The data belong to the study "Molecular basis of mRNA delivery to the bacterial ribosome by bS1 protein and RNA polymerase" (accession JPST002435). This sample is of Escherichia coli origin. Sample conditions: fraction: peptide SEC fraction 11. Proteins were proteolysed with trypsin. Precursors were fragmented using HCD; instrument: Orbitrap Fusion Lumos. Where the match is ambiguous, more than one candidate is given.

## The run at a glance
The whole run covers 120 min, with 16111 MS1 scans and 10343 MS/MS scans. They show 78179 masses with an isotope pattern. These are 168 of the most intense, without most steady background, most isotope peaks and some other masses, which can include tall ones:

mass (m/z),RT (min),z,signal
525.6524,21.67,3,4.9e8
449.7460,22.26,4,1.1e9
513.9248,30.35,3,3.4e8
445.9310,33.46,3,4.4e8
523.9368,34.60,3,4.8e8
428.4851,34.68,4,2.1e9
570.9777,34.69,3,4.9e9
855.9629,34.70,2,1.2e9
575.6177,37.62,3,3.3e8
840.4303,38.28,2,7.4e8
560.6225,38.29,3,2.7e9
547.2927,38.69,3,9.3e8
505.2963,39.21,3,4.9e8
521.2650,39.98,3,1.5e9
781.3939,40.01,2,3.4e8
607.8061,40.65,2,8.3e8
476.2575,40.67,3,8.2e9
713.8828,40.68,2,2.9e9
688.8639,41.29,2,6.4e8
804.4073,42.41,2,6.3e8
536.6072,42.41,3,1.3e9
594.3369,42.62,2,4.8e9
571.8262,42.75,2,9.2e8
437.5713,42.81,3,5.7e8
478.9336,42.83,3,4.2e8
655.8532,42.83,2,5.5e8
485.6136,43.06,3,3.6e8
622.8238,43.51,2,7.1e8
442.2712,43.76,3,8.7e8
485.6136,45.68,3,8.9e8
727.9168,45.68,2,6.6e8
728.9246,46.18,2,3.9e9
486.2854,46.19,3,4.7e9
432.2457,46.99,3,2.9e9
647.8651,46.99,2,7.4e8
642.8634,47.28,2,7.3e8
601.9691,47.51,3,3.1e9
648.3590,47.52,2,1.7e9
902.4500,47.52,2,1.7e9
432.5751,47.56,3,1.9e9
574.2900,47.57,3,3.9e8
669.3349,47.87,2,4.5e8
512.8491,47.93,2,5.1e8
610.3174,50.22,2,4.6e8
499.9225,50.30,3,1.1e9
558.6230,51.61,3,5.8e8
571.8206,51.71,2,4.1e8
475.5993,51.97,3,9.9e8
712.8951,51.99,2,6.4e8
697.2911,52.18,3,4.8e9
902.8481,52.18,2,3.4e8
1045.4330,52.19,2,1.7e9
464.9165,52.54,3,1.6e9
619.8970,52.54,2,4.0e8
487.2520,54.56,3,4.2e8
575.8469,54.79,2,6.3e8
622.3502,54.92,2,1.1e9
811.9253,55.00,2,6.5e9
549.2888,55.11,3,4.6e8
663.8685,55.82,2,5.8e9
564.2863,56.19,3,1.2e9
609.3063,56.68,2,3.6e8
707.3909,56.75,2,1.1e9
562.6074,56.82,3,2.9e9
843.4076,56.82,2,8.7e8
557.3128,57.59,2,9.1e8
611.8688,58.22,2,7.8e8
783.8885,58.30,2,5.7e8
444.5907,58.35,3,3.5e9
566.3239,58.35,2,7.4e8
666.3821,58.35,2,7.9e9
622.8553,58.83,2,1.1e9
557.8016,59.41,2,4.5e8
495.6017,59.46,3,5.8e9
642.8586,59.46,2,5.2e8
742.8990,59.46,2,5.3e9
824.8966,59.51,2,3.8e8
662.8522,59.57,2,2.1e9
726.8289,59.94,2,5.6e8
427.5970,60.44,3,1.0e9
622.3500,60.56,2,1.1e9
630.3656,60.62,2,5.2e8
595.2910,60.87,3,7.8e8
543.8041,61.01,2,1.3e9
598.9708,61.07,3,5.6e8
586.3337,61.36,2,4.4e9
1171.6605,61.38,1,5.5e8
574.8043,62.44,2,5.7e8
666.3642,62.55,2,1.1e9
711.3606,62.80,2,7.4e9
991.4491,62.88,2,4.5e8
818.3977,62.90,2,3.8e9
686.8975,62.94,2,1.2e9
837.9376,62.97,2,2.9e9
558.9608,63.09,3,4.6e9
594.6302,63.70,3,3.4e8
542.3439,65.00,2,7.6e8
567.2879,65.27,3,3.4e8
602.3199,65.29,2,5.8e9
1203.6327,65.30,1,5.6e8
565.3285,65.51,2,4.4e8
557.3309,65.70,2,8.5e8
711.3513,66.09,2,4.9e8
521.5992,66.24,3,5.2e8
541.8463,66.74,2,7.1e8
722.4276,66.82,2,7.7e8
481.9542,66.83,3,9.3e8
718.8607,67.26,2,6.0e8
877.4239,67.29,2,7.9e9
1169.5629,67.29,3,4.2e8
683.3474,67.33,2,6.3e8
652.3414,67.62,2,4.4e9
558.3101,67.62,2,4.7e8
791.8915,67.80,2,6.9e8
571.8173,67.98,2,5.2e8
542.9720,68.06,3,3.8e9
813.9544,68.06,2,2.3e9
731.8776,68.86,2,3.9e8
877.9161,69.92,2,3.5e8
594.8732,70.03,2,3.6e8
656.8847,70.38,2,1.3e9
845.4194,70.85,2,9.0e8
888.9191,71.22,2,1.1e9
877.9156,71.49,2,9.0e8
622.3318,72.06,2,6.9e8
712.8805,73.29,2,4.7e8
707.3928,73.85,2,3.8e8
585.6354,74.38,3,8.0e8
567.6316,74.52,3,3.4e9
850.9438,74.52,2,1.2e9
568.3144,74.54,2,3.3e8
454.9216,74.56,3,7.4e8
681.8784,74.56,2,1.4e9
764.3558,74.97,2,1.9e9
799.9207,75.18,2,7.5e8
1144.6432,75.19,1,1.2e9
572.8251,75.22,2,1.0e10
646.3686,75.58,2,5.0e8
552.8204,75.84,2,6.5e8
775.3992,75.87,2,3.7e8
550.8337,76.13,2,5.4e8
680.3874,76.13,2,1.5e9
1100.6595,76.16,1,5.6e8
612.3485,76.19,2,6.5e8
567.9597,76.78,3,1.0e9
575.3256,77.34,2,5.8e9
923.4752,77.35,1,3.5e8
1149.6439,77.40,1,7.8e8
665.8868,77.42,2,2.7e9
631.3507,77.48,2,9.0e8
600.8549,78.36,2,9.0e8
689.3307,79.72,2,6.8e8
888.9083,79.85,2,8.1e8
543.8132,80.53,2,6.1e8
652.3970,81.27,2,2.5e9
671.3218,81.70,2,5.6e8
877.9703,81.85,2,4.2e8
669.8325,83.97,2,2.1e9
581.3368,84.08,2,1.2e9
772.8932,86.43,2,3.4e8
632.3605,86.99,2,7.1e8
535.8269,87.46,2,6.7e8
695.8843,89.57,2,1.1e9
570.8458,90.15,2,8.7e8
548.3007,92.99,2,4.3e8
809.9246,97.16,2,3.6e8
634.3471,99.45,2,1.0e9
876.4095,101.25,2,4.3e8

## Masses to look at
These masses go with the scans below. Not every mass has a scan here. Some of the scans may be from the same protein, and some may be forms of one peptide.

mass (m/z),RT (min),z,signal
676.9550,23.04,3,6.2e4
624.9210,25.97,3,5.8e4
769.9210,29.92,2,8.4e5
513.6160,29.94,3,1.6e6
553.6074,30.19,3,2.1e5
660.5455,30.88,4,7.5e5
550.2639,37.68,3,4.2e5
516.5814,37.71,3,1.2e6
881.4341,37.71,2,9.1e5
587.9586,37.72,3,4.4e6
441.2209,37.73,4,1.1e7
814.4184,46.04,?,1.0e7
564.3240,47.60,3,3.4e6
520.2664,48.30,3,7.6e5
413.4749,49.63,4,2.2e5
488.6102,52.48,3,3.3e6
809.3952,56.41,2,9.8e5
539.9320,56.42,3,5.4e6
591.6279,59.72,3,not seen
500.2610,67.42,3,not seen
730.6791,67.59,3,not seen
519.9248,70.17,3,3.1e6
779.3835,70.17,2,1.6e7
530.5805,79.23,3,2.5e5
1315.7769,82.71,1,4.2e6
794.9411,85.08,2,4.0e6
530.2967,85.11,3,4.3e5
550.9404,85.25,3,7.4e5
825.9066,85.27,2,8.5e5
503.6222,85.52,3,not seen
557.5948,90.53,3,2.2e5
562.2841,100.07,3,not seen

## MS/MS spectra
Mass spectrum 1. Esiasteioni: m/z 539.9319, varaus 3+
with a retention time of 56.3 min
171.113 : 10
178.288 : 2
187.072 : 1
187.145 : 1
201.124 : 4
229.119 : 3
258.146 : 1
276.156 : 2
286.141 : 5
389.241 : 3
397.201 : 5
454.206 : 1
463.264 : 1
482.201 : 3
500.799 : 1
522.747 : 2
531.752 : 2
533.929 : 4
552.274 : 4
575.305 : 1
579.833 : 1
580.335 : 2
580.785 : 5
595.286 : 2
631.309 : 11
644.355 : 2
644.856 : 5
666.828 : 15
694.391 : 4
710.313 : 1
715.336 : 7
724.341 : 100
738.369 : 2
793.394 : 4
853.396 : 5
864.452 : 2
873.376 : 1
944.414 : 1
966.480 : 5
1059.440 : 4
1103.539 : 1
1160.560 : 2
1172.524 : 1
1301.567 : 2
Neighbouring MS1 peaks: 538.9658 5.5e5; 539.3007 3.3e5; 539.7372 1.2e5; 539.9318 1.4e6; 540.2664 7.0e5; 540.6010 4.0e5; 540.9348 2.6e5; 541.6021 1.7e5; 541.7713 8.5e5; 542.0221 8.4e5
Interpreted peaks: 276.156 is y2 +EK | 389.241 is y3 +L | 575.305 is y5 +AD | 738.369 is y6 +Y | 853.396 is y7 +D | 966.480 is y8 +I | 1103.539 is y9 +H | 552.274 is y9++ | 1160.560 is y10 +G | 580.785 is y10++ | 631.309 is y11++ +T | 666.828 is y12++ +A | 724.341 is y13++ +D | 171.113 is b2 +GI | 286.141 is b3 +D | 715.336 is y13-H2O++ | 258.146 is a3 | 533.929 is parent-H2O+++ | 187.072 is DA internal | 201.124 is ID-CO internal | 229.119 is ID internal
Best candidate: GIDATGHIDYADLEK [near certain, 99%]

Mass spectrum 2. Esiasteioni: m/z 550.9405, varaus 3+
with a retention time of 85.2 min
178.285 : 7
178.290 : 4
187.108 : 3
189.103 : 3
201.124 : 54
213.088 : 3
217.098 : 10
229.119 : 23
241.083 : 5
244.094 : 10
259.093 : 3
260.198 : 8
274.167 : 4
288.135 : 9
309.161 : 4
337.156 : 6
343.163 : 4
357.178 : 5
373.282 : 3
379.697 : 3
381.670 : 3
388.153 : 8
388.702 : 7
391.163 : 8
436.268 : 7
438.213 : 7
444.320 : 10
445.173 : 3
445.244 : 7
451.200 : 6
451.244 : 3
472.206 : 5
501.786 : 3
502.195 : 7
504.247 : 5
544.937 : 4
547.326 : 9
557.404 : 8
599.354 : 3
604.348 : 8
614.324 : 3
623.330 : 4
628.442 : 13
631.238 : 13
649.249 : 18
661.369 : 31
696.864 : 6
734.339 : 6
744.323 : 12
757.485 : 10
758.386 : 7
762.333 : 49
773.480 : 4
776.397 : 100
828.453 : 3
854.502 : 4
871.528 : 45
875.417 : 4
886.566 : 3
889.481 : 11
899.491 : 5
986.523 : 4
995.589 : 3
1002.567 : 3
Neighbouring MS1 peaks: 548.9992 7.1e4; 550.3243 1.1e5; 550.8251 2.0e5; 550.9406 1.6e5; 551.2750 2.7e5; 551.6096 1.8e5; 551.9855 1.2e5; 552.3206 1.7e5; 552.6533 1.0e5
Interpreted peaks: 260.198 is y2 +LK | 547.326 is y4 +PW(kyn) | 274.167 is y4++ | 604.348 is y5 +G | 661.369 is y6 +G | 776.397 is y7 +D | 388.702 is y7++ | 889.481 is y8 +I | 445.244 is y8++ | 1002.567 is y9 +L | 501.786 is y9++ | 623.330 is y12++ +GGE | 696.864 is y13++ +F | 259.093 is b2 +EE | 649.249 is b6 | 762.333 is b7 +L | 875.417 is b8 +I | 758.386 is y7-H2O | 379.697 is y7-H2O++ | 614.324 is y12-H2O++ | 241.083 is b2-H2O | 388.153 is b3-H2O | 445.173 is b4-H2O | 502.195 is b5-H2O | 631.238 is b6-H2O | 744.323 is b7-H2O | 734.339 is a7 | 544.937 is parent-H2O+++ | 201.124 is ID-CO internal | 229.119 is ID internal | 244.094 is GGE internal | 288.135 is PW(kyn) internal | 343.163 is IDGG internal | 357.178 is GGEL internal | 391.163 is EFGG internal
Best candidate: EEFGGELIDGGPW(kyn)LK [very likely, 90%]

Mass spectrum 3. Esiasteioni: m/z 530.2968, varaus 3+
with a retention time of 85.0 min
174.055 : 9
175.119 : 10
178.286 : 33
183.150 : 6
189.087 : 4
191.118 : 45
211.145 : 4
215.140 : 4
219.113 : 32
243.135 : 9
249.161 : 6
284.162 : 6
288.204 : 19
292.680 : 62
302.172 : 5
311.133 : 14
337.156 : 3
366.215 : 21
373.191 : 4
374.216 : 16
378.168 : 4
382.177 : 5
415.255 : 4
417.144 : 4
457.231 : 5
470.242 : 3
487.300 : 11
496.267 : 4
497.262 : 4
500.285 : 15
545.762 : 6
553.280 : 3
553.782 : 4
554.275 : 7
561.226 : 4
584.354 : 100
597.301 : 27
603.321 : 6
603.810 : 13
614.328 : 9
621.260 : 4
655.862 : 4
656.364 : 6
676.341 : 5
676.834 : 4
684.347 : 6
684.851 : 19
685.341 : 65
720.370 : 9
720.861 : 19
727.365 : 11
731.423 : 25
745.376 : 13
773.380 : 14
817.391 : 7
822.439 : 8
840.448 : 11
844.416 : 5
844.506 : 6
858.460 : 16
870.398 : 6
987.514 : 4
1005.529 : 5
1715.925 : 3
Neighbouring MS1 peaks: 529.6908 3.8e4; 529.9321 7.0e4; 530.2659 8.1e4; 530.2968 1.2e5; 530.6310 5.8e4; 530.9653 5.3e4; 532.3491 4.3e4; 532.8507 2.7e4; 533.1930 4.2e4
Interpreted peaks: 175.119 is y1 +R | 374.216 is y3 +AQ | 487.300 is y4 +I | 584.354 is y5 +P | 292.680 is y5++ | 731.423 is y6 +F | 366.215 is y6++ | 844.506 is y7 +L | 189.087 is b2 +ST | 302.172 is b3 +L | 415.255 is b4 +I | 745.376 is b7 +NDT | 858.460 is b8 +L | 1005.529 is b9 +F | 284.162 is b3-H2O | 727.365 is b7-H2O | 840.448 is b8-H2O | 987.514 is b9-H2O
Best candidate: STLINDTLFPIAQR [near certain, 99%]

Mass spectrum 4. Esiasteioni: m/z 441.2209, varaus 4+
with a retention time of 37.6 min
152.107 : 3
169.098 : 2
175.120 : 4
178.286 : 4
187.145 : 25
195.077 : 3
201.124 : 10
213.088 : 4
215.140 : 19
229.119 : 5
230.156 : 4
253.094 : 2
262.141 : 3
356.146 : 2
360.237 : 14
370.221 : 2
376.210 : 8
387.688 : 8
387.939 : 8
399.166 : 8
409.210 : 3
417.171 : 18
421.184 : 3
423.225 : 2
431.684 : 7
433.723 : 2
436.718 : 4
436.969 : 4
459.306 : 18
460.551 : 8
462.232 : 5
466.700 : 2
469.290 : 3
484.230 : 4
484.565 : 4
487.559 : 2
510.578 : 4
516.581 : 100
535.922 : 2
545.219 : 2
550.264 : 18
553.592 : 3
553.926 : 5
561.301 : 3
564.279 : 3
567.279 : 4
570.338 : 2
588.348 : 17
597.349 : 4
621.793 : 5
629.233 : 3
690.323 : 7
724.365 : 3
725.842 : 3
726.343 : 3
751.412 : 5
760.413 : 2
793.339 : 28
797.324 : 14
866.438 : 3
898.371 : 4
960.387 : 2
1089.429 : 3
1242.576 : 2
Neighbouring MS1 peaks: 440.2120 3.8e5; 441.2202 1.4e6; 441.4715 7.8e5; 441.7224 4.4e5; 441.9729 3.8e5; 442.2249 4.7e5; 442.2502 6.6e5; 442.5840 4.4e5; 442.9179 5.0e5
Interpreted peaks: 175.120 is y1 +R | 360.237 is y3 +GK | 459.306 is y4 +V | 230.156 is y4++ | 588.348 is y5 +E | 751.412 is y6 +Y | 376.210 is y6++ | 866.438 is y7 +D | 433.723 is y7++ | 564.279 is y9++ +FN | 1242.576 is y10 +D | 621.793 is y10++ | 690.323 is y11++ +H | 460.551 is y11+++ | 725.842 is y12++ +A | 484.230 is y12+++ | 516.581 is y13+++ +P | 387.688 is y13++++ | 550.264 is y14+++ +T | 215.140 is b2 +IT | 570.338 is y5-H2O | 187.145 is a2 | 436.718 is parent-H2O++++ | 169.098 is PA internal | 201.124 is EV-CO internal | 229.119 is EV internal | 253.094 is HD internal | 421.184 is PAHD internal | 387.939 is y13++++ isotope | 436.969 is parent-H2O++++ isotope | 484.565 is y12+++ isotope | 726.343 is y12++ isotope
Best candidate: ITPAHDFNDYEVGKR [near certain, 99%]

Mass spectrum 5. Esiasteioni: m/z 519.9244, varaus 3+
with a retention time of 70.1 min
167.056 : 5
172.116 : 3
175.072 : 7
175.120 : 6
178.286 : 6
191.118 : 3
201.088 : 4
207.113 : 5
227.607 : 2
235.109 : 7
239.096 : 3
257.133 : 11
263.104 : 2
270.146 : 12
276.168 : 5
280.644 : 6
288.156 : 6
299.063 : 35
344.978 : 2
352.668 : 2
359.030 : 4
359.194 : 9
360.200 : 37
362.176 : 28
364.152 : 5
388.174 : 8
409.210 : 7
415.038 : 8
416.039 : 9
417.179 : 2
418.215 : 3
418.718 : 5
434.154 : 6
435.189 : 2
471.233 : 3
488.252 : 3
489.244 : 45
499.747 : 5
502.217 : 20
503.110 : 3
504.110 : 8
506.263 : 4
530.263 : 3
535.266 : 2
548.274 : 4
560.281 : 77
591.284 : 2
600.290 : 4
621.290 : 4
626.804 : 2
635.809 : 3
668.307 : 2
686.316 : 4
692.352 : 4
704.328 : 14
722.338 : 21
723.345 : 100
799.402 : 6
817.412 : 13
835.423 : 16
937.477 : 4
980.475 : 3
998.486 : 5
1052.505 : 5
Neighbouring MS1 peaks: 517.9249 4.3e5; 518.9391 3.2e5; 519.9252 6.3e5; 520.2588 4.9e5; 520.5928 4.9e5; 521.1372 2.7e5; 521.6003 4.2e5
Interpreted peaks: 175.120 is y1 +R | 360.200 is y3 +GQ | 489.244 is y4 +E | 560.281 is y5 +A | 280.644 is y5++ | 723.345 is y6 +Y | 362.176 is y6++ | 418.718 is y7++ +L | 937.477 is y8 +T | 1052.505 is y9 +D | 600.290 is y10++ +F | 635.809 is y11++ +A | 692.352 is y12++ +L | 175.072 is b2 +SS | 288.156 is b3 +L | 359.194 is b4 +A | 506.263 is b5 +F | 621.290 is b6 +D | 722.338 is b7 +T | 835.423 is b8 +L | 998.486 is b9 +Y | 471.233 is y4-H2O | 591.284 is y10-H2O++ | 626.804 is y11-H2O++ | 270.146 is b3-H2O | 488.252 is b5-H2O | 704.328 is b7-H2O | 817.412 is b8-H2O | 980.475 is b9-H2O | 201.088 is AE internal | 207.113 is YA-CO internal | 235.109 is YA internal | 263.104 is FD internal | 364.152 is FDT internal | 435.189 is AFDT internal
Best candidate: SSLAFDTLYAEGQR [near certain, 99%]

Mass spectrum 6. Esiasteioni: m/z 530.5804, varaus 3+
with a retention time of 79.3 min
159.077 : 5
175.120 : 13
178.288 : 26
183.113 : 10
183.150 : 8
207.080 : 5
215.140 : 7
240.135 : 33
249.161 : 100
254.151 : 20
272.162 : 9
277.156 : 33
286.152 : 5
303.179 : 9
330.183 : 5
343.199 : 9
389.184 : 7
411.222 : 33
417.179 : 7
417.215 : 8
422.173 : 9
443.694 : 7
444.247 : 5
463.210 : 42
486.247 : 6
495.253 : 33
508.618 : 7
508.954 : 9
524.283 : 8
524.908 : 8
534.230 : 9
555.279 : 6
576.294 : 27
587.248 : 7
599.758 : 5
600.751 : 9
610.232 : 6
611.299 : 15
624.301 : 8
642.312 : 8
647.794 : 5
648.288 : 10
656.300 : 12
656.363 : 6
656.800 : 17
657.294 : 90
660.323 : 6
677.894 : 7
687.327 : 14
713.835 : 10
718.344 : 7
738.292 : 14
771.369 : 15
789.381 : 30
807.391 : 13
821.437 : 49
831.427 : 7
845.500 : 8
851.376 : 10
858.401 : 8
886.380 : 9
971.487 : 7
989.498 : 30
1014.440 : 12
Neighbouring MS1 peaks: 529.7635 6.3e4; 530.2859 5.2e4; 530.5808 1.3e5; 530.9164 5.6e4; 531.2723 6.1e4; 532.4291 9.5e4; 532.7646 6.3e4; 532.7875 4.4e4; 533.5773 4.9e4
Interpreted peaks: 175.120 is y1 +R | 303.179 is y2 +Q | 463.210 is y3 +C(cam) | 576.294 is y4 +I | 422.173 is y6++ +D(al)Q | 600.751 is y9++ +DEL | 657.294 is y10++ +I | 713.835 is y11++ +I | 277.156 is b2 +YI | 886.380 is b7 | 1014.440 is b8 +Q | 286.152 is y2-NH3 | 687.327 is y5-NH3 | 534.230 is y8-H2O++ | 648.288 is y10-H2O++ | 249.161 is a2 | 524.908 is parent-NH3+++
Best candidate: YIIDELDQIC(cam)QR + an aluminium ion in place of three protons (+23.958 Da) (site open) [very likely, 90%]

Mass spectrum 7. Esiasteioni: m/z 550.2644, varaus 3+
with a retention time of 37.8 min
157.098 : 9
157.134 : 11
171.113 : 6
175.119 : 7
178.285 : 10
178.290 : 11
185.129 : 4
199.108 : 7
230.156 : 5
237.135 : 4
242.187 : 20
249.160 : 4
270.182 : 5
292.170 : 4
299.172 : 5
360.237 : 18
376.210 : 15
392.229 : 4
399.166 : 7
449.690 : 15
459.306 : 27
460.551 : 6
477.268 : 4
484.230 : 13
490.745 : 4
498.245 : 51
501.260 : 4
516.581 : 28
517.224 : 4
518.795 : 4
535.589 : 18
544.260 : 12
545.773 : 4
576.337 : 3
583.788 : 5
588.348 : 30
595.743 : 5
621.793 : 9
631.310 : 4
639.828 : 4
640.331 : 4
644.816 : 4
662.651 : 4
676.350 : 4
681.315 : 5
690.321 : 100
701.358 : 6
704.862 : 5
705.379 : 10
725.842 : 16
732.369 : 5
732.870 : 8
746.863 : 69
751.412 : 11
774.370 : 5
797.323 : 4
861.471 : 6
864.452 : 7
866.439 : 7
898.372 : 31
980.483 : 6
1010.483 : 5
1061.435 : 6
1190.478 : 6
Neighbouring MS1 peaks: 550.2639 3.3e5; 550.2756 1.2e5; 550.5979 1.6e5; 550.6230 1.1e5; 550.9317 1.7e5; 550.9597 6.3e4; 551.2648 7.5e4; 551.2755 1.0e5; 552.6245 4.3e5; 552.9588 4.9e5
Relative to scan 4, the neutral mass is about 113.08 Da lighter. The peaks in common include scan 4's y6++, y7, y10++, y11++, y11+++, y12++, y12+++ and y13+++.
Interpreted peaks: 175.119 is y1 +R | 360.237 is y3 +GK | 459.306 is y4 +V | 230.156 is y4++ | 588.348 is y5 +E | 751.412 is y6 +Y | 376.210 is y6++ | 866.439 is y7 +D | 980.483 is y8 +N | 490.745 is y8++ | 621.793 is y10++ +DF | 690.321 is y11++ +H | 460.551 is y11+++ | 725.842 is y12++ +A | 484.230 is y12+++ | 774.370 is y13++ +P | 516.581 is y13+++ | 199.108 is b2 +TP | 898.372 is b8 | 449.690 is b8++ | 1061.435 is b9 +Y | 1190.478 is b10 +E | 595.743 is b10++ | 681.315 is y11-H2O++ | 171.113 is a2 | 544.260 is parent-H2O+++ | 157.098 is VG internal
Best candidate: TPAHDFNDYEVGKR [near certain, 99%]

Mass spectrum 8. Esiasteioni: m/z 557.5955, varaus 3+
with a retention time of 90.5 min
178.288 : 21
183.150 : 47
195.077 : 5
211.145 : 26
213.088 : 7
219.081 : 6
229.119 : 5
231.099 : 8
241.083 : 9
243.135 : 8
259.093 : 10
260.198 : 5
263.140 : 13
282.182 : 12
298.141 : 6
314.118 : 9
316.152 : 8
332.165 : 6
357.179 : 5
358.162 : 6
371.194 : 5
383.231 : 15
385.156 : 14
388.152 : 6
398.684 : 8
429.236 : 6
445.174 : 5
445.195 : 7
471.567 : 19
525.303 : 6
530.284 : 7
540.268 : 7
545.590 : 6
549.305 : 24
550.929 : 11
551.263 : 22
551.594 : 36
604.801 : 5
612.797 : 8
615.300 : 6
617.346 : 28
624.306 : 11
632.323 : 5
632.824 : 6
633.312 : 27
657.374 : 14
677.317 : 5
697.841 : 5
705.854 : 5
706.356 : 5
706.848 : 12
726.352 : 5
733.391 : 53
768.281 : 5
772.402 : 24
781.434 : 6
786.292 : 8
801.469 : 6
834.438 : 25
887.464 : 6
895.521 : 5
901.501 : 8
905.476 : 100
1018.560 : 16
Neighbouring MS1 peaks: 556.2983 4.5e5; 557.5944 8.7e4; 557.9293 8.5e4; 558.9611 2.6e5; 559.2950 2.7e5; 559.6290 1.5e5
Relative to scan 2, this peptide measures about 19.96 Da heavier. The peaks in common include that scan's b2 and y2. Moved by the same mass, divided by the ion's charge: that scan's y12++ to 633.312, y13++ to 706.848.
Interpreted peaks: 260.198 is y2 +LK | 657.374 is y6 | 772.402 is y7 +D | 604.801 is y11++ | 633.312 is y12++ +G | 706.848 is y13++ +F | 471.567 is y13+++ | 259.093 is b2 +EE | 786.292 is b7 | 624.306 is y12-H2O++ | 697.841 is y13-H2O++ | 241.083 is b2-H2O | 388.152 is b3-H2O | 445.174 is b4-H2O | 768.281 is b7-H2O | 231.099 is a2 | 551.594 is parent-H2O+++
Best candidate: EEFGGELIDGGPWLK plus an aluminium ion in place of three protons (+23.958 Da), site not determined [very likely, 90%]

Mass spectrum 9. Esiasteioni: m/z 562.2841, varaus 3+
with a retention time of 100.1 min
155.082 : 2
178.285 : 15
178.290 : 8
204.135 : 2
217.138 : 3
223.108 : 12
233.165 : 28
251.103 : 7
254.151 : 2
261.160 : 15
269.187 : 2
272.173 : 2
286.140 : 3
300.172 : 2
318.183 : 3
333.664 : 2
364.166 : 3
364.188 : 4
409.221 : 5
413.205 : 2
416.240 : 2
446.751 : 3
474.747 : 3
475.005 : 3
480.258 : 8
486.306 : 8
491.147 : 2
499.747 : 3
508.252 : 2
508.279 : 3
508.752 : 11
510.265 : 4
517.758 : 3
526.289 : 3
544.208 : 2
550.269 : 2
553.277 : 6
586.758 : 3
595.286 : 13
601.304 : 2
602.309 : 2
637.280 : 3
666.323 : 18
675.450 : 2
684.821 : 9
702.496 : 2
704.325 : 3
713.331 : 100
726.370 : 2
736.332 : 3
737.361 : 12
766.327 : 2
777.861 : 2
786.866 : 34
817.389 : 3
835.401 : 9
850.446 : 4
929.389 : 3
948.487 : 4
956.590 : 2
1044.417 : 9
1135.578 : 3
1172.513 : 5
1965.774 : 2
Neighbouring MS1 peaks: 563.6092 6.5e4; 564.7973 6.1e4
Interpreted peaks: 409.221 is y3 +FSR | 480.258 is y4 +A | 595.286 is y5 +D | 666.323 is y6 +A | 333.664 is y6++ | 737.361 is y7 +A | 850.446 is y8 +L | 1135.578 is y11 +ADV | 251.103 is b2 +SY | 364.188 is b3 +L | 550.269 is b4 +W | 736.332 is b6 +AD | 835.401 is b7 +V | 948.487 is b8 +L | 817.389 is b7-H2O | 223.108 is a2 | 286.140 is ADV internal
Best candidate: SYLWADVLAADAFSR [near certain, 99%]

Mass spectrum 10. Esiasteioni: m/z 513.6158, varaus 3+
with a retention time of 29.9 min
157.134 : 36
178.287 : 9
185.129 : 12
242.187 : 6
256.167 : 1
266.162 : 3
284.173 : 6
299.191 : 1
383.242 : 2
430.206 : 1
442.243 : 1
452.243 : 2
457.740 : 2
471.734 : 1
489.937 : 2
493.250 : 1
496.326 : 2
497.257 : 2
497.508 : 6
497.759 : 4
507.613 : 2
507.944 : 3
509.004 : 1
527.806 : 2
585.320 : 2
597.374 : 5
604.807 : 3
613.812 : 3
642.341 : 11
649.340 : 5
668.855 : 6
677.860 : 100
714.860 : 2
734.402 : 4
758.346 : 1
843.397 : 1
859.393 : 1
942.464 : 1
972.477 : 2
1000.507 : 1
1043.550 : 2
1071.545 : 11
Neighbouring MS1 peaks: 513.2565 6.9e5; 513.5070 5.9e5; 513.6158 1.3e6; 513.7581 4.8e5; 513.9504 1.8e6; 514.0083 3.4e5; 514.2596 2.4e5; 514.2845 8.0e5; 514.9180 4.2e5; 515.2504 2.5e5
Interpreted peaks: 284.173 is y2 +HK | 383.242 is y3 +V | 496.326 is y4 +L | 597.374 is y5 +T | 299.191 is y5++ | 527.806 is y9++ | 585.320 is y10++ +D | 642.341 is y11++ +N | 677.860 is y12++ +A | 452.243 is y12+++ | 734.402 is y13++ +I | 489.937 is y13+++ | 185.129 is b2 +AI | 256.167 is b3 +A | 843.397 is b8 | 942.464 is b9 +V | 471.734 is b9++ | 266.162 is y2-H2O | 668.855 is y12-H2O++ | 157.134 is a2 | 507.613 is parent-H2O+++ | 507.944 is parent-NH3+++
Best candidate: AIANDRDSVTLVHK [near certain, 99%]

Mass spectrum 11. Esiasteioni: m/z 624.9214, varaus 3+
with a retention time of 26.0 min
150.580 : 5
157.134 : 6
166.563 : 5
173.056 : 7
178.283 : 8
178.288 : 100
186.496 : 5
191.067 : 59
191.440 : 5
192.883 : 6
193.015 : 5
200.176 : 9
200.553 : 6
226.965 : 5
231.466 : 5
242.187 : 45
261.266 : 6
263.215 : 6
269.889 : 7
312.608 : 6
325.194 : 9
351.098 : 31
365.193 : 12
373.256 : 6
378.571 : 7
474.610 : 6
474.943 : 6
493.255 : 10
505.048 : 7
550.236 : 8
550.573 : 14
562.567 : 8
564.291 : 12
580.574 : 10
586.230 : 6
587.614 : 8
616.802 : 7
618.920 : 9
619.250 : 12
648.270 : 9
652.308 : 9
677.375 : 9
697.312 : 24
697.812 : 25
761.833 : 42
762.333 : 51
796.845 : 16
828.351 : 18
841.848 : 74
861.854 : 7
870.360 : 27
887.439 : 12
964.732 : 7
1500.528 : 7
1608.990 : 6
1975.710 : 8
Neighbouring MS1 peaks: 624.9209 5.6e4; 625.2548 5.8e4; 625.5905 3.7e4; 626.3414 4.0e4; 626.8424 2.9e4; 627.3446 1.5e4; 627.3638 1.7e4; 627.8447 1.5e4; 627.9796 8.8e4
Interpreted peaks: 191.067 is y2 +GD | 351.098 is y3 +C(cam) | 365.193 is b3 +LNH | 493.255 is b4 +Q | 564.291 is b5 +A | 677.375 is b6 +I | 697.312 is b12++ | 761.833 is b13++ +E | 841.848 is b14++ +C(cam) | 870.360 is b15++ +G | 173.056 is y2-H2O | 861.854 is b15-NH3++ | 618.920 is parent-H2O+++ | 619.250 is parent-NH3+++ | 697.812 is b12++ isotope | 762.333 is b13++ isotope
Best candidate: LNHQAISATHC(cam)C(cam)EC(cam)GD [near certain, 99%]

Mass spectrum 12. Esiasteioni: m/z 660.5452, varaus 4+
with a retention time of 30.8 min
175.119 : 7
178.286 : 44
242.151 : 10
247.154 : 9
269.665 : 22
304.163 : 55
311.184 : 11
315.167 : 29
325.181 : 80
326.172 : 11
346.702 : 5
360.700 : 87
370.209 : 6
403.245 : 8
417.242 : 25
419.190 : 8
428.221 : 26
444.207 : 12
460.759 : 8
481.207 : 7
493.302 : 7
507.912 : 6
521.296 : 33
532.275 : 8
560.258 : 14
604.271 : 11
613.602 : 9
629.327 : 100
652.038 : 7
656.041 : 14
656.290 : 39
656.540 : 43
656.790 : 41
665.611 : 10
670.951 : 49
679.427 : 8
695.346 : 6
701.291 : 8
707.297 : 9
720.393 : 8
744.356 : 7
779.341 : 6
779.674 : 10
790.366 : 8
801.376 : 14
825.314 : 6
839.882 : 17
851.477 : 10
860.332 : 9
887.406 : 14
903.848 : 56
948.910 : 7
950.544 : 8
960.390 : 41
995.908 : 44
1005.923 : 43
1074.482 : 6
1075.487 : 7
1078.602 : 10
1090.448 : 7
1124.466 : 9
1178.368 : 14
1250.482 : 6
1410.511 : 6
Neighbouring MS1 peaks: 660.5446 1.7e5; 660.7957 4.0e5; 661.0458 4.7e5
Interpreted peaks: 175.119 is y1 +R | 304.163 is y2 +E | 419.190 is y3 +D | 532.275 is y4 +I | 629.327 is y5 +P | 315.167 is y5++ | 744.356 is y6 +D | 801.376 is y7 +G | 481.207 is y8++ +C(cam) | 1090.448 is y9 +E | 1250.482 is y10 +C(cam) | 1410.511 is y11 +C(cam) | 860.332 is y14++ +ATH | 903.848 is y15++ +S | 960.390 is y16++ +I | 995.908 is y17++ +A | 521.296 is b4 | 325.181 is b5++ +Q | 720.393 is b6 +A | 360.700 is b6++ | 417.242 is b7++ +I | 460.759 is b8++ +S | 695.346 is b12++ | 839.882 is b14++ +C(cam)E | 560.258 is b14+++ | 613.602 is b15+++ +C(cam) | 1005.923 is b17++ +GD | 670.951 is b17+++ | 779.341 is b20+++ +PID | 493.302 is a4 | 656.041 is parent-H2O++++ | 656.290 is parent-NH3++++ | 326.172 is DPI internal | 656.540 is parent-NH3++++ isotope | 656.790 is parent-NH3++++ 2nd isotope | 779.674 is b20+++ isotope
Best candidate: RLNHQAISATHC(cam)C(cam)EC(cam)GDPIDER [near certain, 99%]

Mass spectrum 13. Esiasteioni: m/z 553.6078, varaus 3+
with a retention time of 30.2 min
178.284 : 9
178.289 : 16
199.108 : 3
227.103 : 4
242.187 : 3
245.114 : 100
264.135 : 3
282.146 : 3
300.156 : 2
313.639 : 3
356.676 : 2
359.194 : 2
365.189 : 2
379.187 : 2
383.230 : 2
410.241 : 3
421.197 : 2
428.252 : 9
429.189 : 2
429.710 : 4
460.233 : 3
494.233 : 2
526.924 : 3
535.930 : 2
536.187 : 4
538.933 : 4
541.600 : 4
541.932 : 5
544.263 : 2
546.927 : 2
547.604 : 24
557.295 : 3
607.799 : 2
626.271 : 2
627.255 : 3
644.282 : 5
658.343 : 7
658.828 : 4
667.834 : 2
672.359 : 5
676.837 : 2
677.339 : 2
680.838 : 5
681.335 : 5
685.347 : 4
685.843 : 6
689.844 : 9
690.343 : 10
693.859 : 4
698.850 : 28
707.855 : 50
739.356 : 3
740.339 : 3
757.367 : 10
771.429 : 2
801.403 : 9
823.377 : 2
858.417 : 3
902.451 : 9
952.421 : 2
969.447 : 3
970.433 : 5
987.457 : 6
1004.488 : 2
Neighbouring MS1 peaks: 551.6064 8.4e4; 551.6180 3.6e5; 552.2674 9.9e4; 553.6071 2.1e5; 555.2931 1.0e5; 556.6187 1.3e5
Interpreted peaks: 245.114 is y2 +PE | 544.263 is y5 +PTT | 672.359 is y6 +K | 801.403 is y7 +E | 902.451 is y8 +T | 429.189 is b3 +QYH | 644.282 is b5 +SQ | 757.367 is b6 +L | 379.187 is b6++ | 858.417 is b7 +T | 429.710 is b7++ | 987.457 is b8 +E | 494.233 is b8++ | 707.855 is b12++ | 227.103 is y2-H2O | 626.271 is b5-H2O | 627.255 is b5-NH3 | 313.639 is b5-H2O++ | 739.356 is b6-H2O | 740.339 is b6-NH3 | 421.197 is b7-NH3++ | 969.447 is b8-H2O | 970.433 is b8-NH3 | 698.850 is b12-H2O++ | 264.135 is a2 | 547.604 is parent-H2O+++ | 199.108 is PT internal | 282.146 is PTT-H2O internal | 300.156 is PTT internal | 359.194 is TEK internal | 428.252 is KPTT internal
Best candidate: QYHSQLTEKPTTPE [near certain, 99%]

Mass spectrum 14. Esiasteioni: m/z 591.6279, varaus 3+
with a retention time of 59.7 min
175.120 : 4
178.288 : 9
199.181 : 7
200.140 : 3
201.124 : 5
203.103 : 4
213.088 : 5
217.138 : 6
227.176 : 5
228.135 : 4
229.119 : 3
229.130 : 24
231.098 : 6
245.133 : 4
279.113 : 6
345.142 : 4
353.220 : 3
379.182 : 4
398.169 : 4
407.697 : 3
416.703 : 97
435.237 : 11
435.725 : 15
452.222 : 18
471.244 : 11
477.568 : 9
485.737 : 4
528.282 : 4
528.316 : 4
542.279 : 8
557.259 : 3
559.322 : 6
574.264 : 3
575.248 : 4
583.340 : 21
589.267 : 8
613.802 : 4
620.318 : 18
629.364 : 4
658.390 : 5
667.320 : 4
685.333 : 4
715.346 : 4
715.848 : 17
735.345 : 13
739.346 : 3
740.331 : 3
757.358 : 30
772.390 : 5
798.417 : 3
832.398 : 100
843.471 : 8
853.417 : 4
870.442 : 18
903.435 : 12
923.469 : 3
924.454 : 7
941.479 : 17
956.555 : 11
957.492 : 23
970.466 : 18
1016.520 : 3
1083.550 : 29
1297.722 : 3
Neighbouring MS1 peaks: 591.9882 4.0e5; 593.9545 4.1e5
Interpreted peaks: 175.120 is y1 +R | 435.237 is y3 +PY | 620.318 is y5 +GQ | 735.345 is y6 +D | 832.398 is y7 +P | 416.703 is y7++ | 903.435 is y8 +A | 452.222 is y8++ | 1016.520 is y9 +L | 245.133 is b2 +ML | 589.267 is b5 +NET | 757.358 is b7 +PA | 870.442 is b8 +L | 941.479 is b9 +A | 407.697 is y7-H2O++ | 739.346 is b7-H2O | 740.331 is b7-NH3 | 853.417 is b8-NH3 | 923.469 is b9-H2O | 924.454 is b9-NH3 | 217.138 is a2 | 200.140 is LN-CO internal | 203.103 is ET-CO internal | 213.088 is PD internal | 228.135 is LN internal | 231.098 is ET internal | 345.142 is NET internal | 353.220 is PALA internal | 398.169 is PDGQ internal
Best candidate: MLNETPALAPDGQPYR [near certain, 99%]

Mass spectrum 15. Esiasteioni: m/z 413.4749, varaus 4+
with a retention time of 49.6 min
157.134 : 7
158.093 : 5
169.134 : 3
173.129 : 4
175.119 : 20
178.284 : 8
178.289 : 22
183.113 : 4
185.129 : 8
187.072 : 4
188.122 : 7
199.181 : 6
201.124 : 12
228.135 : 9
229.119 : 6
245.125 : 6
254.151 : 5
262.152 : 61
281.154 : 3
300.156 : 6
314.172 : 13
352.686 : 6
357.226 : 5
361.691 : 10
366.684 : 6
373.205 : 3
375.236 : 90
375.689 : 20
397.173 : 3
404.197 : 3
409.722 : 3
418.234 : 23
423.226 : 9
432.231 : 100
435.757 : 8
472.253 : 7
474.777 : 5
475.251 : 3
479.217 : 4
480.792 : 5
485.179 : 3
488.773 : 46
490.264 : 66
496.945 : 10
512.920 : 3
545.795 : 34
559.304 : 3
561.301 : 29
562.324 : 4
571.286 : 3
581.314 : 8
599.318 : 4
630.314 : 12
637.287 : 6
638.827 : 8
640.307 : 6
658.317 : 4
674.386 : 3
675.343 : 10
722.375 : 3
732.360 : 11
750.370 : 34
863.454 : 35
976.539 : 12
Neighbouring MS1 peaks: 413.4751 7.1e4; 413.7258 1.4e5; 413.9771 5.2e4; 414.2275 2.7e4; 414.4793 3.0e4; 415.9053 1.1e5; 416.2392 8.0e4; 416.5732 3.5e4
Interpreted peaks: 175.119 is y1 +R | 262.152 is y2 +S | 375.236 is y3 +L | 188.122 is y3++ | 490.264 is y4 +D | 561.301 is y5 +A | 281.154 is y5++ | 675.343 is y6 +N | 479.217 is b4 | 637.287 is b6 +GT | 750.370 is b7 +L | 375.689 is b7++ | 863.454 is b8 +L | 432.231 is b8++ | 976.539 is b9 +L | 488.773 is b9++ | 545.795 is b10++ +N | 581.314 is b11++ +A | 638.827 is b12++ +D | 158.093 is y1-NH3 | 245.125 is y2-NH3 | 357.226 is y3-H2O | 472.253 is y4-H2O | 658.317 is y6-NH3 | 732.360 is b7-H2O | 366.684 is b7-H2O++ | 423.226 is b8-H2O++ | 630.314 is b12-NH3++ | 722.375 is a7 | 173.129 is LS-CO internal | 183.113 is LS-H2O internal | 187.072 is AD internal | 201.124 is LS internal | 228.135 is LN internal | 229.119 is DL internal | 300.156 is ADL internal
Best candidate: GFHHGTLLLNADLSR [near certain, 99%]

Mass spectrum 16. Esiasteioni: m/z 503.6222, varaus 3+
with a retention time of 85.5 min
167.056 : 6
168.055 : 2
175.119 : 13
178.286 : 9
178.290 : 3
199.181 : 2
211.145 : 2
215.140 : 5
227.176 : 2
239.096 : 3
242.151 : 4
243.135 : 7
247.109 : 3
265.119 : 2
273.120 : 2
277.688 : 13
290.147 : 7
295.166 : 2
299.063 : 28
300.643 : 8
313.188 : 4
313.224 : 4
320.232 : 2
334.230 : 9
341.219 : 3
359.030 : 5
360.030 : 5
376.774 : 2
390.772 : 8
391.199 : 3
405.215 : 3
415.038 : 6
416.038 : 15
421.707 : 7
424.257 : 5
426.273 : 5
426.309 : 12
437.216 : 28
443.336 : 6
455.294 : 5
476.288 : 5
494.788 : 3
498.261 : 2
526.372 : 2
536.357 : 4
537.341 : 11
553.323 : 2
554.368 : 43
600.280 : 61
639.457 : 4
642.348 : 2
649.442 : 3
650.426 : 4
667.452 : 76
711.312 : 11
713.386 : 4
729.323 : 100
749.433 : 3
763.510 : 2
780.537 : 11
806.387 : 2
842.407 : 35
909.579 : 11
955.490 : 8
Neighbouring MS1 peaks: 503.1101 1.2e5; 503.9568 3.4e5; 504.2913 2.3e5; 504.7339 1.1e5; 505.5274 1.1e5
Interpreted peaks: 175.119 is y1 +R | 290.147 is y2 +D | 437.216 is y3 +F | 600.280 is y4 +Y | 300.643 is y4++ | 729.323 is y5 +E | 842.407 is y6 +L | 421.707 is y6++ | 955.490 is y7 +I | 313.224 is b3 +KLA | 426.309 is b4 +I | 554.368 is b5 +Q | 277.688 is b5++ | 667.452 is b6 +I | 334.230 is b6++ | 780.537 is b7 +L | 390.772 is b7++ | 909.579 is b8 +E | 455.294 is b8++ | 273.120 is y2-NH3 | 711.312 is y5-H2O | 536.357 is b5-H2O | 537.341 is b5-NH3 | 649.442 is b6-H2O | 650.426 is b6-NH3 | 763.510 is b7-NH3 | 526.372 is a5 | 639.457 is a6 | 199.181 is IL-CO internal | 215.140 is LE-CO internal | 227.176 is IL internal | 242.151 is IQ internal | 243.135 is LE internal | 313.188 is AIQ internal | 426.273 is LAIQ internal
Best candidate: KLAIQILEYFDR [near certain, 99%]

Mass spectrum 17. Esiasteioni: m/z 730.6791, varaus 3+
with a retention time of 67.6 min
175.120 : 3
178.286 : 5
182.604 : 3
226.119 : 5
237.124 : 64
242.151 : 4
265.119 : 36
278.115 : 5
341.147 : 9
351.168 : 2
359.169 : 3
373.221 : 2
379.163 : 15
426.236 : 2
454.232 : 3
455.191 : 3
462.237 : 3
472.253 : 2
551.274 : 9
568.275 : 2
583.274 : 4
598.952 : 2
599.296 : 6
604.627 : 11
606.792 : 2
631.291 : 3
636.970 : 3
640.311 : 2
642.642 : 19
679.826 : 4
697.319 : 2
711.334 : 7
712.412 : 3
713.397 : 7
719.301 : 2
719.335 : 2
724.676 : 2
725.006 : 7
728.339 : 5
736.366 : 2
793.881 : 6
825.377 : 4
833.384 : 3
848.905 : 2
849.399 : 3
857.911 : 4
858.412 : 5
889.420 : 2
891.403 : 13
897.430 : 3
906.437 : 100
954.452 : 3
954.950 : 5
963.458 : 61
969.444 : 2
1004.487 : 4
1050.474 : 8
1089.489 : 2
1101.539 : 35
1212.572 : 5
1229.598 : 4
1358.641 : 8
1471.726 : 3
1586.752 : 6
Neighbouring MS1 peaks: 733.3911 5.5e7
Interpreted peaks: 462.237 is y3 +WEK | 599.296 is y4 +H | 728.339 is y5 +E | 891.403 is y6 +Y | 1004.487 is y7 +L | 1101.539 is y8 +P | 551.274 is y8++ | 1229.598 is y9 +Q | 1358.641 is y10 +E | 679.826 is y10++ | 1471.726 is y11 +I | 736.366 is y11++ | 1586.752 is y12 +D | 793.881 is y12++ | 857.911 is y13++ +Q | 906.437 is y14++ +P | 604.627 is y14+++ | 963.458 is y15++ +N | 642.642 is y15+++ | 265.119 is b2 +TY | 379.163 is b3 +N | 719.301 is b6 +PQD | 1089.489 is b9 +IEQ | 1212.572 is y9-NH3 | 606.792 is y9-NH3++ | 848.905 is y13-H2O++ | 849.399 is y13-NH3++ | 897.430 is y14-H2O++ | 954.452 is y15-H2O++ | 954.950 is y15-NH3++ | 237.124 is a2 | 351.168 is a3 | 724.676 is parent-H2O+++ | 725.006 is parent-NH3+++ | 226.119 is PQ internal | 278.115 is YN internal | 341.147 is PQD internal | 454.232 is PQDI internal | 455.191 is NPQD internal | 583.274 is PQDIE internal | 640.311 is PLYEH internal | 711.334 is PQDIEQ internal | 858.412 is y13++ isotope
Best candidate: TYNPQDIEQPLYEHWEK [near certain, 99%]

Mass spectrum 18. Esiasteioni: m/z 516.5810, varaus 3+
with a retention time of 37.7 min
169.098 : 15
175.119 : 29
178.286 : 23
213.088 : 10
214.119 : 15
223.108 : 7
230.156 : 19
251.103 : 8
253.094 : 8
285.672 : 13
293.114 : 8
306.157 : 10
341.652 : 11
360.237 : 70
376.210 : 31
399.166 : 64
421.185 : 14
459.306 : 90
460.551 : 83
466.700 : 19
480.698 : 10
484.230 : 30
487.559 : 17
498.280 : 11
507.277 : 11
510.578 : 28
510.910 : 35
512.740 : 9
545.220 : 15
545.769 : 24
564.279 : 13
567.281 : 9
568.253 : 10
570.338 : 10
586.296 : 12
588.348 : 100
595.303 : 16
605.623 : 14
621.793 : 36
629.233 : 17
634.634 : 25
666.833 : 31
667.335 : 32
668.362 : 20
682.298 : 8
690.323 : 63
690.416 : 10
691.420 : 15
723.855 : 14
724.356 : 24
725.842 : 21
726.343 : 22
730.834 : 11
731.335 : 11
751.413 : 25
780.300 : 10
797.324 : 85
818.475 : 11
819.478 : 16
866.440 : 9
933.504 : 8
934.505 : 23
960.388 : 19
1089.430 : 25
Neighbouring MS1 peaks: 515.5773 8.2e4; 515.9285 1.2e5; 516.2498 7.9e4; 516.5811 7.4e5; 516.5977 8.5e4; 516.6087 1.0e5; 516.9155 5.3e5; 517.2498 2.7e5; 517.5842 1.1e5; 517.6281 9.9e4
Compared with scan 7, the neutral mass is about 101.05 Da lighter. The two peak together, so the shorter may have broken off the longer in the ion source. Recurring here: that scan's y6, y6++, y7, y10++, y11++, y11+++, y12++ and y12+++. Shifted by that mass, divided by the ion's charge: that scan's b8 to 797.324 (b7 here), b8++ to 399.166 (b7++ here), b9 to 960.388 (b8 here), b10 to 1089.430 (b9 here), b10++ to 545.220 (b9++ here).
Interpreted peaks: 175.119 is y1 +R | 360.237 is y3 +GK | 459.306 is y4 +V | 230.156 is y4++ | 588.348 is y5 +E | 751.413 is y6 +Y | 376.210 is y6++ | 866.440 is y7 +D | 564.279 is y9++ +FN | 621.793 is y10++ +D | 690.323 is y11++ +H | 460.551 is y11+++ | 725.842 is y12++ +A | 484.230 is y12+++ | 169.098 is b2 +PA | 306.157 is b3 +H | 421.185 is b4 +D | 568.253 is b5 +F | 682.298 is b6 +N | 341.652 is b6++ | 797.324 is b7 +D | 399.166 is b7++ | 960.388 is b8 +Y | 480.698 is b8++ | 1089.430 is b9 +E | 545.220 is b9++ | 570.338 is y5-H2O | 285.672 is y5-H2O++ | 780.300 is b7-NH3 | 510.578 is parent-H2O+++ | 510.910 is parent-NH3+++ | 253.094 is HD internal | 293.114 is YE internal | 726.343 is y12++ isotope
Best candidate: PAHDFNDYEVGKR [near certain, 99%]

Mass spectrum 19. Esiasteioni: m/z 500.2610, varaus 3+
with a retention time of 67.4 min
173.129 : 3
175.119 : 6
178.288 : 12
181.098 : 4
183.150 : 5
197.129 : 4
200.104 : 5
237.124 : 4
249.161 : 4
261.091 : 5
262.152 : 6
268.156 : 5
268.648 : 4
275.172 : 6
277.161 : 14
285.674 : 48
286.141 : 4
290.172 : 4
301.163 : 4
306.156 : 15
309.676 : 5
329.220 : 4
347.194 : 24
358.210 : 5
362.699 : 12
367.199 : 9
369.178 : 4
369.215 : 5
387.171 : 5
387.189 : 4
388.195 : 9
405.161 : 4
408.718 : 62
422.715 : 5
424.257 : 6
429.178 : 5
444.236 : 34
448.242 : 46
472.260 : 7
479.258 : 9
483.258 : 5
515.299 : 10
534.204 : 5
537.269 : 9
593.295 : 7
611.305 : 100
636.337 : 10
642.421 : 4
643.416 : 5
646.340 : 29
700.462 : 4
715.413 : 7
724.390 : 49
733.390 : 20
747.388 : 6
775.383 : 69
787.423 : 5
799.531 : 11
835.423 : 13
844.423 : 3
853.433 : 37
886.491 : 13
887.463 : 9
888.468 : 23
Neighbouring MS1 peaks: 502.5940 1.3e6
Interpreted peaks: 290.172 is y2 +E(me)K | 347.194 is y3 +G | 448.242 is y4 +T | 611.305 is y5 +Y | 306.156 is y5++ | 724.390 is y6 +I | 362.699 is y6++ | 853.433 is y7 +E | 329.220 is b3 +KIS | 515.299 is b4 +W | 646.340 is b5 +M | 775.383 is b6 +E | 388.195 is b6++ | 888.468 is b7 +I | 593.295 is y5-H2O | 835.423 is y7-H2O | 747.388 is a6 | 261.091 is ME internal | 405.161 is SWM internal | 534.204 is SWME internal
Best candidate: KISWMEIYTGE(me)K [very likely, 90%]

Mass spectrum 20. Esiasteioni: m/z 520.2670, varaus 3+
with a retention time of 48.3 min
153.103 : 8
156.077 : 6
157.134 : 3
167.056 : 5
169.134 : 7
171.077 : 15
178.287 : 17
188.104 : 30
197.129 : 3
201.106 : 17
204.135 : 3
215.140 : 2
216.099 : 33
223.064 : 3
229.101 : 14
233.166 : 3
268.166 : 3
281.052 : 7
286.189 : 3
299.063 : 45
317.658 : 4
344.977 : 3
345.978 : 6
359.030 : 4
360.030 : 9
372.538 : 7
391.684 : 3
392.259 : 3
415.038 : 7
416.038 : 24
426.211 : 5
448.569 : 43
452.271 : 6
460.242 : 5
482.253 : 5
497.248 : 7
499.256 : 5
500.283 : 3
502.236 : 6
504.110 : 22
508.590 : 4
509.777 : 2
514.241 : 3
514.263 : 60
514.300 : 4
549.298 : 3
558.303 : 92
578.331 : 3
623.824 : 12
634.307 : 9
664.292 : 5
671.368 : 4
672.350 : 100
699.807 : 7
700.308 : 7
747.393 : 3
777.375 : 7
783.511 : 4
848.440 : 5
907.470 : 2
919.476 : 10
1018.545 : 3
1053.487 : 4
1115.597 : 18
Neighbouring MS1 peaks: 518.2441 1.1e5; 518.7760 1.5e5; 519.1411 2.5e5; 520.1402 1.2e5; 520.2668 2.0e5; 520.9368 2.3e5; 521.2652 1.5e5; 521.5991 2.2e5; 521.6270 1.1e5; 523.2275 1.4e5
Interpreted peaks: 156.077 is y1 +H | 426.211 is y4 +VNG | 497.248 is y5 +A | 634.307 is y6 +H | 317.658 is y6++ | 747.393 is y7 +L | 848.440 is y8 +T | 919.476 is y9 +A | 460.242 is y9++ | 1018.545 is y10 +V | 509.777 is y10++ | 1115.597 is y11 +P | 558.303 is y11++ | 623.824 is y12++ +M | 672.350 is y13++ +P | 448.569 is y13+++ | 482.253 is y14+++ +T | 216.099 is b2 +NT | 549.298 is y11-H2O++ | 907.470 is b9-H2O | 188.104 is a2 | 514.263 is parent-H2O+++ | 169.134 is PV-CO internal | 197.129 is PV internal | 201.106 is PM-CO internal | 215.140 is TL internal | 229.101 is PM internal | 268.166 is PVA internal
Best candidate: NTPMPVATLHAVNGH [near certain, 99%]

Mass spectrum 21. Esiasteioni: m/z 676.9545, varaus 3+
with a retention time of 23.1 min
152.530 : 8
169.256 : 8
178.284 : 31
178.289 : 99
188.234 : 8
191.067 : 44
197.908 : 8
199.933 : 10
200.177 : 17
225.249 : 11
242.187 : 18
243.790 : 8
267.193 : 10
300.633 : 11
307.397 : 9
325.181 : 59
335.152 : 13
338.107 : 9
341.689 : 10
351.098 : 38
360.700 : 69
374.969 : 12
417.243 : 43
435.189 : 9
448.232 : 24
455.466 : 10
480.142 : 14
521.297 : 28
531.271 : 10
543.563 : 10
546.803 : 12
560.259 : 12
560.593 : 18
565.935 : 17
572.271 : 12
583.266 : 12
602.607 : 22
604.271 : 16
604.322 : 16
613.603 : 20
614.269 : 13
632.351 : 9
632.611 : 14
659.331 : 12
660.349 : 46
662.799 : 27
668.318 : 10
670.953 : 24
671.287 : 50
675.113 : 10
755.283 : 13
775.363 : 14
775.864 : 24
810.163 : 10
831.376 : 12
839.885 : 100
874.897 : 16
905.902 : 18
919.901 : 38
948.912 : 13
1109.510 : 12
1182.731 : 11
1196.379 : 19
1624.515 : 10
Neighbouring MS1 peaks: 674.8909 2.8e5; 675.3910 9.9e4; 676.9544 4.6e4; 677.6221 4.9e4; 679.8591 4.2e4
Compared with scan 11, the neutral mass is about 156.10 Da heavier. The peaks in common include scan 11's y2 and y3. Shifted by that mass, divided by the ion's charge: that scan's b3 to 521.297 (b4 here), b12++ to 775.363 (b13++ here), b13++ to 839.885 (b14++ here), b14++ to 919.901 (b15++ here).
Interpreted peaks: 191.067 is y2 +GD | 351.098 is y3 +C(cam) | 480.142 is y4 +E | 1196.379 is y10 | 521.297 is b4 | 325.181 is b5++ +Q | 360.700 is b6++ +A | 417.243 is b7++ +I | 546.803 is b10++ +SAT | 775.363 is b13++ +HC(cam)C(cam) | 839.885 is b14++ +E | 919.901 is b15++ +C(cam) | 831.376 is b14-NH3++ | 670.953 is parent-H2O+++ | 671.287 is parent-NH3+++ | 775.864 is b13++ isotope
Best candidate: RLNHQAISATHC(cam)C(cam)EC(cam)GD [near certain, 99%]

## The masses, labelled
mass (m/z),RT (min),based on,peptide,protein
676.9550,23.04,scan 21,RLNHQAISATHC(cam)C(cam)EC(cam)GD,Conjugal transfer protein TraR (A0AAN1ALQ8)
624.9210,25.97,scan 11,LNHQAISATHC(cam)C(cam)EC(cam)GD,Conjugal transfer protein TraR (A0AAN1ALQ8)
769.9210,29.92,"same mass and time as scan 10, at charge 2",AIANDRDSVTLVHK,icd
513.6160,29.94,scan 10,AIANDRDSVTLVHK,icd
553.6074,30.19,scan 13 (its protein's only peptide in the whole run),QYHSQLTEKPTTPE,yijO (rests on one peptide)
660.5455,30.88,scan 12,RLNHQAISATHC(cam)C(cam)EC(cam)GDPIDER,Conjugal transfer protein TraR (A0AAN1ALQ8)
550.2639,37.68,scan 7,TPAHDFNDYEVGKR,valS
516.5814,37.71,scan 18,PAHDFNDYEVGKR,valS
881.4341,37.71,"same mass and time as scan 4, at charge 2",ITPAHDFNDYEVGKR,valS
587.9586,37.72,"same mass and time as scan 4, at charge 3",ITPAHDFNDYEVGKR,valS
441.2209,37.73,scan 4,ITPAHDFNDYEVGKR,valS
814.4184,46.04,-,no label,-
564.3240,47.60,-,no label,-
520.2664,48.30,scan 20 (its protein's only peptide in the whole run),NTPMPVATLHAVNGH,msrA (rests on one peptide)
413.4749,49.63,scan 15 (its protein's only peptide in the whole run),GFHHGTLLLNADLSR,lplA (rests on one peptide)
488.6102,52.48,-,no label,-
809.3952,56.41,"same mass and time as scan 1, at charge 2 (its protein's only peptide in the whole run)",GIDATGHIDYADLEK,glyA (rests on one peptide)
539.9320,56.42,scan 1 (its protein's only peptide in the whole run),GIDATGHIDYADLEK,glyA (rests on one peptide)
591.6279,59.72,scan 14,MLNETPALAPDGQPYR,galM
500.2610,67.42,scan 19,KISWMEIYTGE(me)K,icd
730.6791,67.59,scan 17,TYNPQDIEQPLYEHWEK,valS
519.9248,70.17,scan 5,SSLAFDTLYAEGQR,uvrA
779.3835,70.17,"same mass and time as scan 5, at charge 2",SSLAFDTLYAEGQR,uvrA
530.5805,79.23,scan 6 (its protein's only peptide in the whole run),YIIDELDQIC(cam)QR with an aluminium ion in place of three protons (+23.958 Da); the site is not settled,yaeH (rests on one peptide)
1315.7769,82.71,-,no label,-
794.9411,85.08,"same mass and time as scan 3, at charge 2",STLINDTLFPIAQR,uvrA
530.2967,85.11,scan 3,STLINDTLFPIAQR,uvrA
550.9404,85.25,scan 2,EEFGGELIDGGPW(kyn)LK,icd
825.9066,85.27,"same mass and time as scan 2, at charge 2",EEFGGELIDGGPW(kyn)LK,icd
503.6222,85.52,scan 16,KLAIQILEYFDR,selB
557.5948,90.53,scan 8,EEFGGELIDGGPWLK with an aluminium ion in place of three protons (+23.958 Da); the site is not settled,icd
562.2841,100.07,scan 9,SYLWADVLAADAFSR,prlC

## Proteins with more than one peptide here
- Scans 2, 8, 10 and 19: 3 peptides of Isocitrate dehydrogenase [NADP] (icd, P08200). These scans cover residues 62-73, 217-230 and 251-265 of its 416 residues.
- Scans 3 and 5: 2 peptides of UvrABC system protein A (uvrA, Q8X5U9). These scans cover residues 38-51 and 647-660 of its 940 residues.
- Scans 4, 7, 17 and 18: 4 peptides of Valine--tRNA ligase (valS, Q8XCB3). These scans cover residues 4-20 and 278-292 of its 951 residues.
- Scans 11, 12 and 21: 3 peptides of Conjugal transfer protein TraR (AU473_22640, A0AAN1ALQ8). These scans cover residues 24-45 of its 73 residues.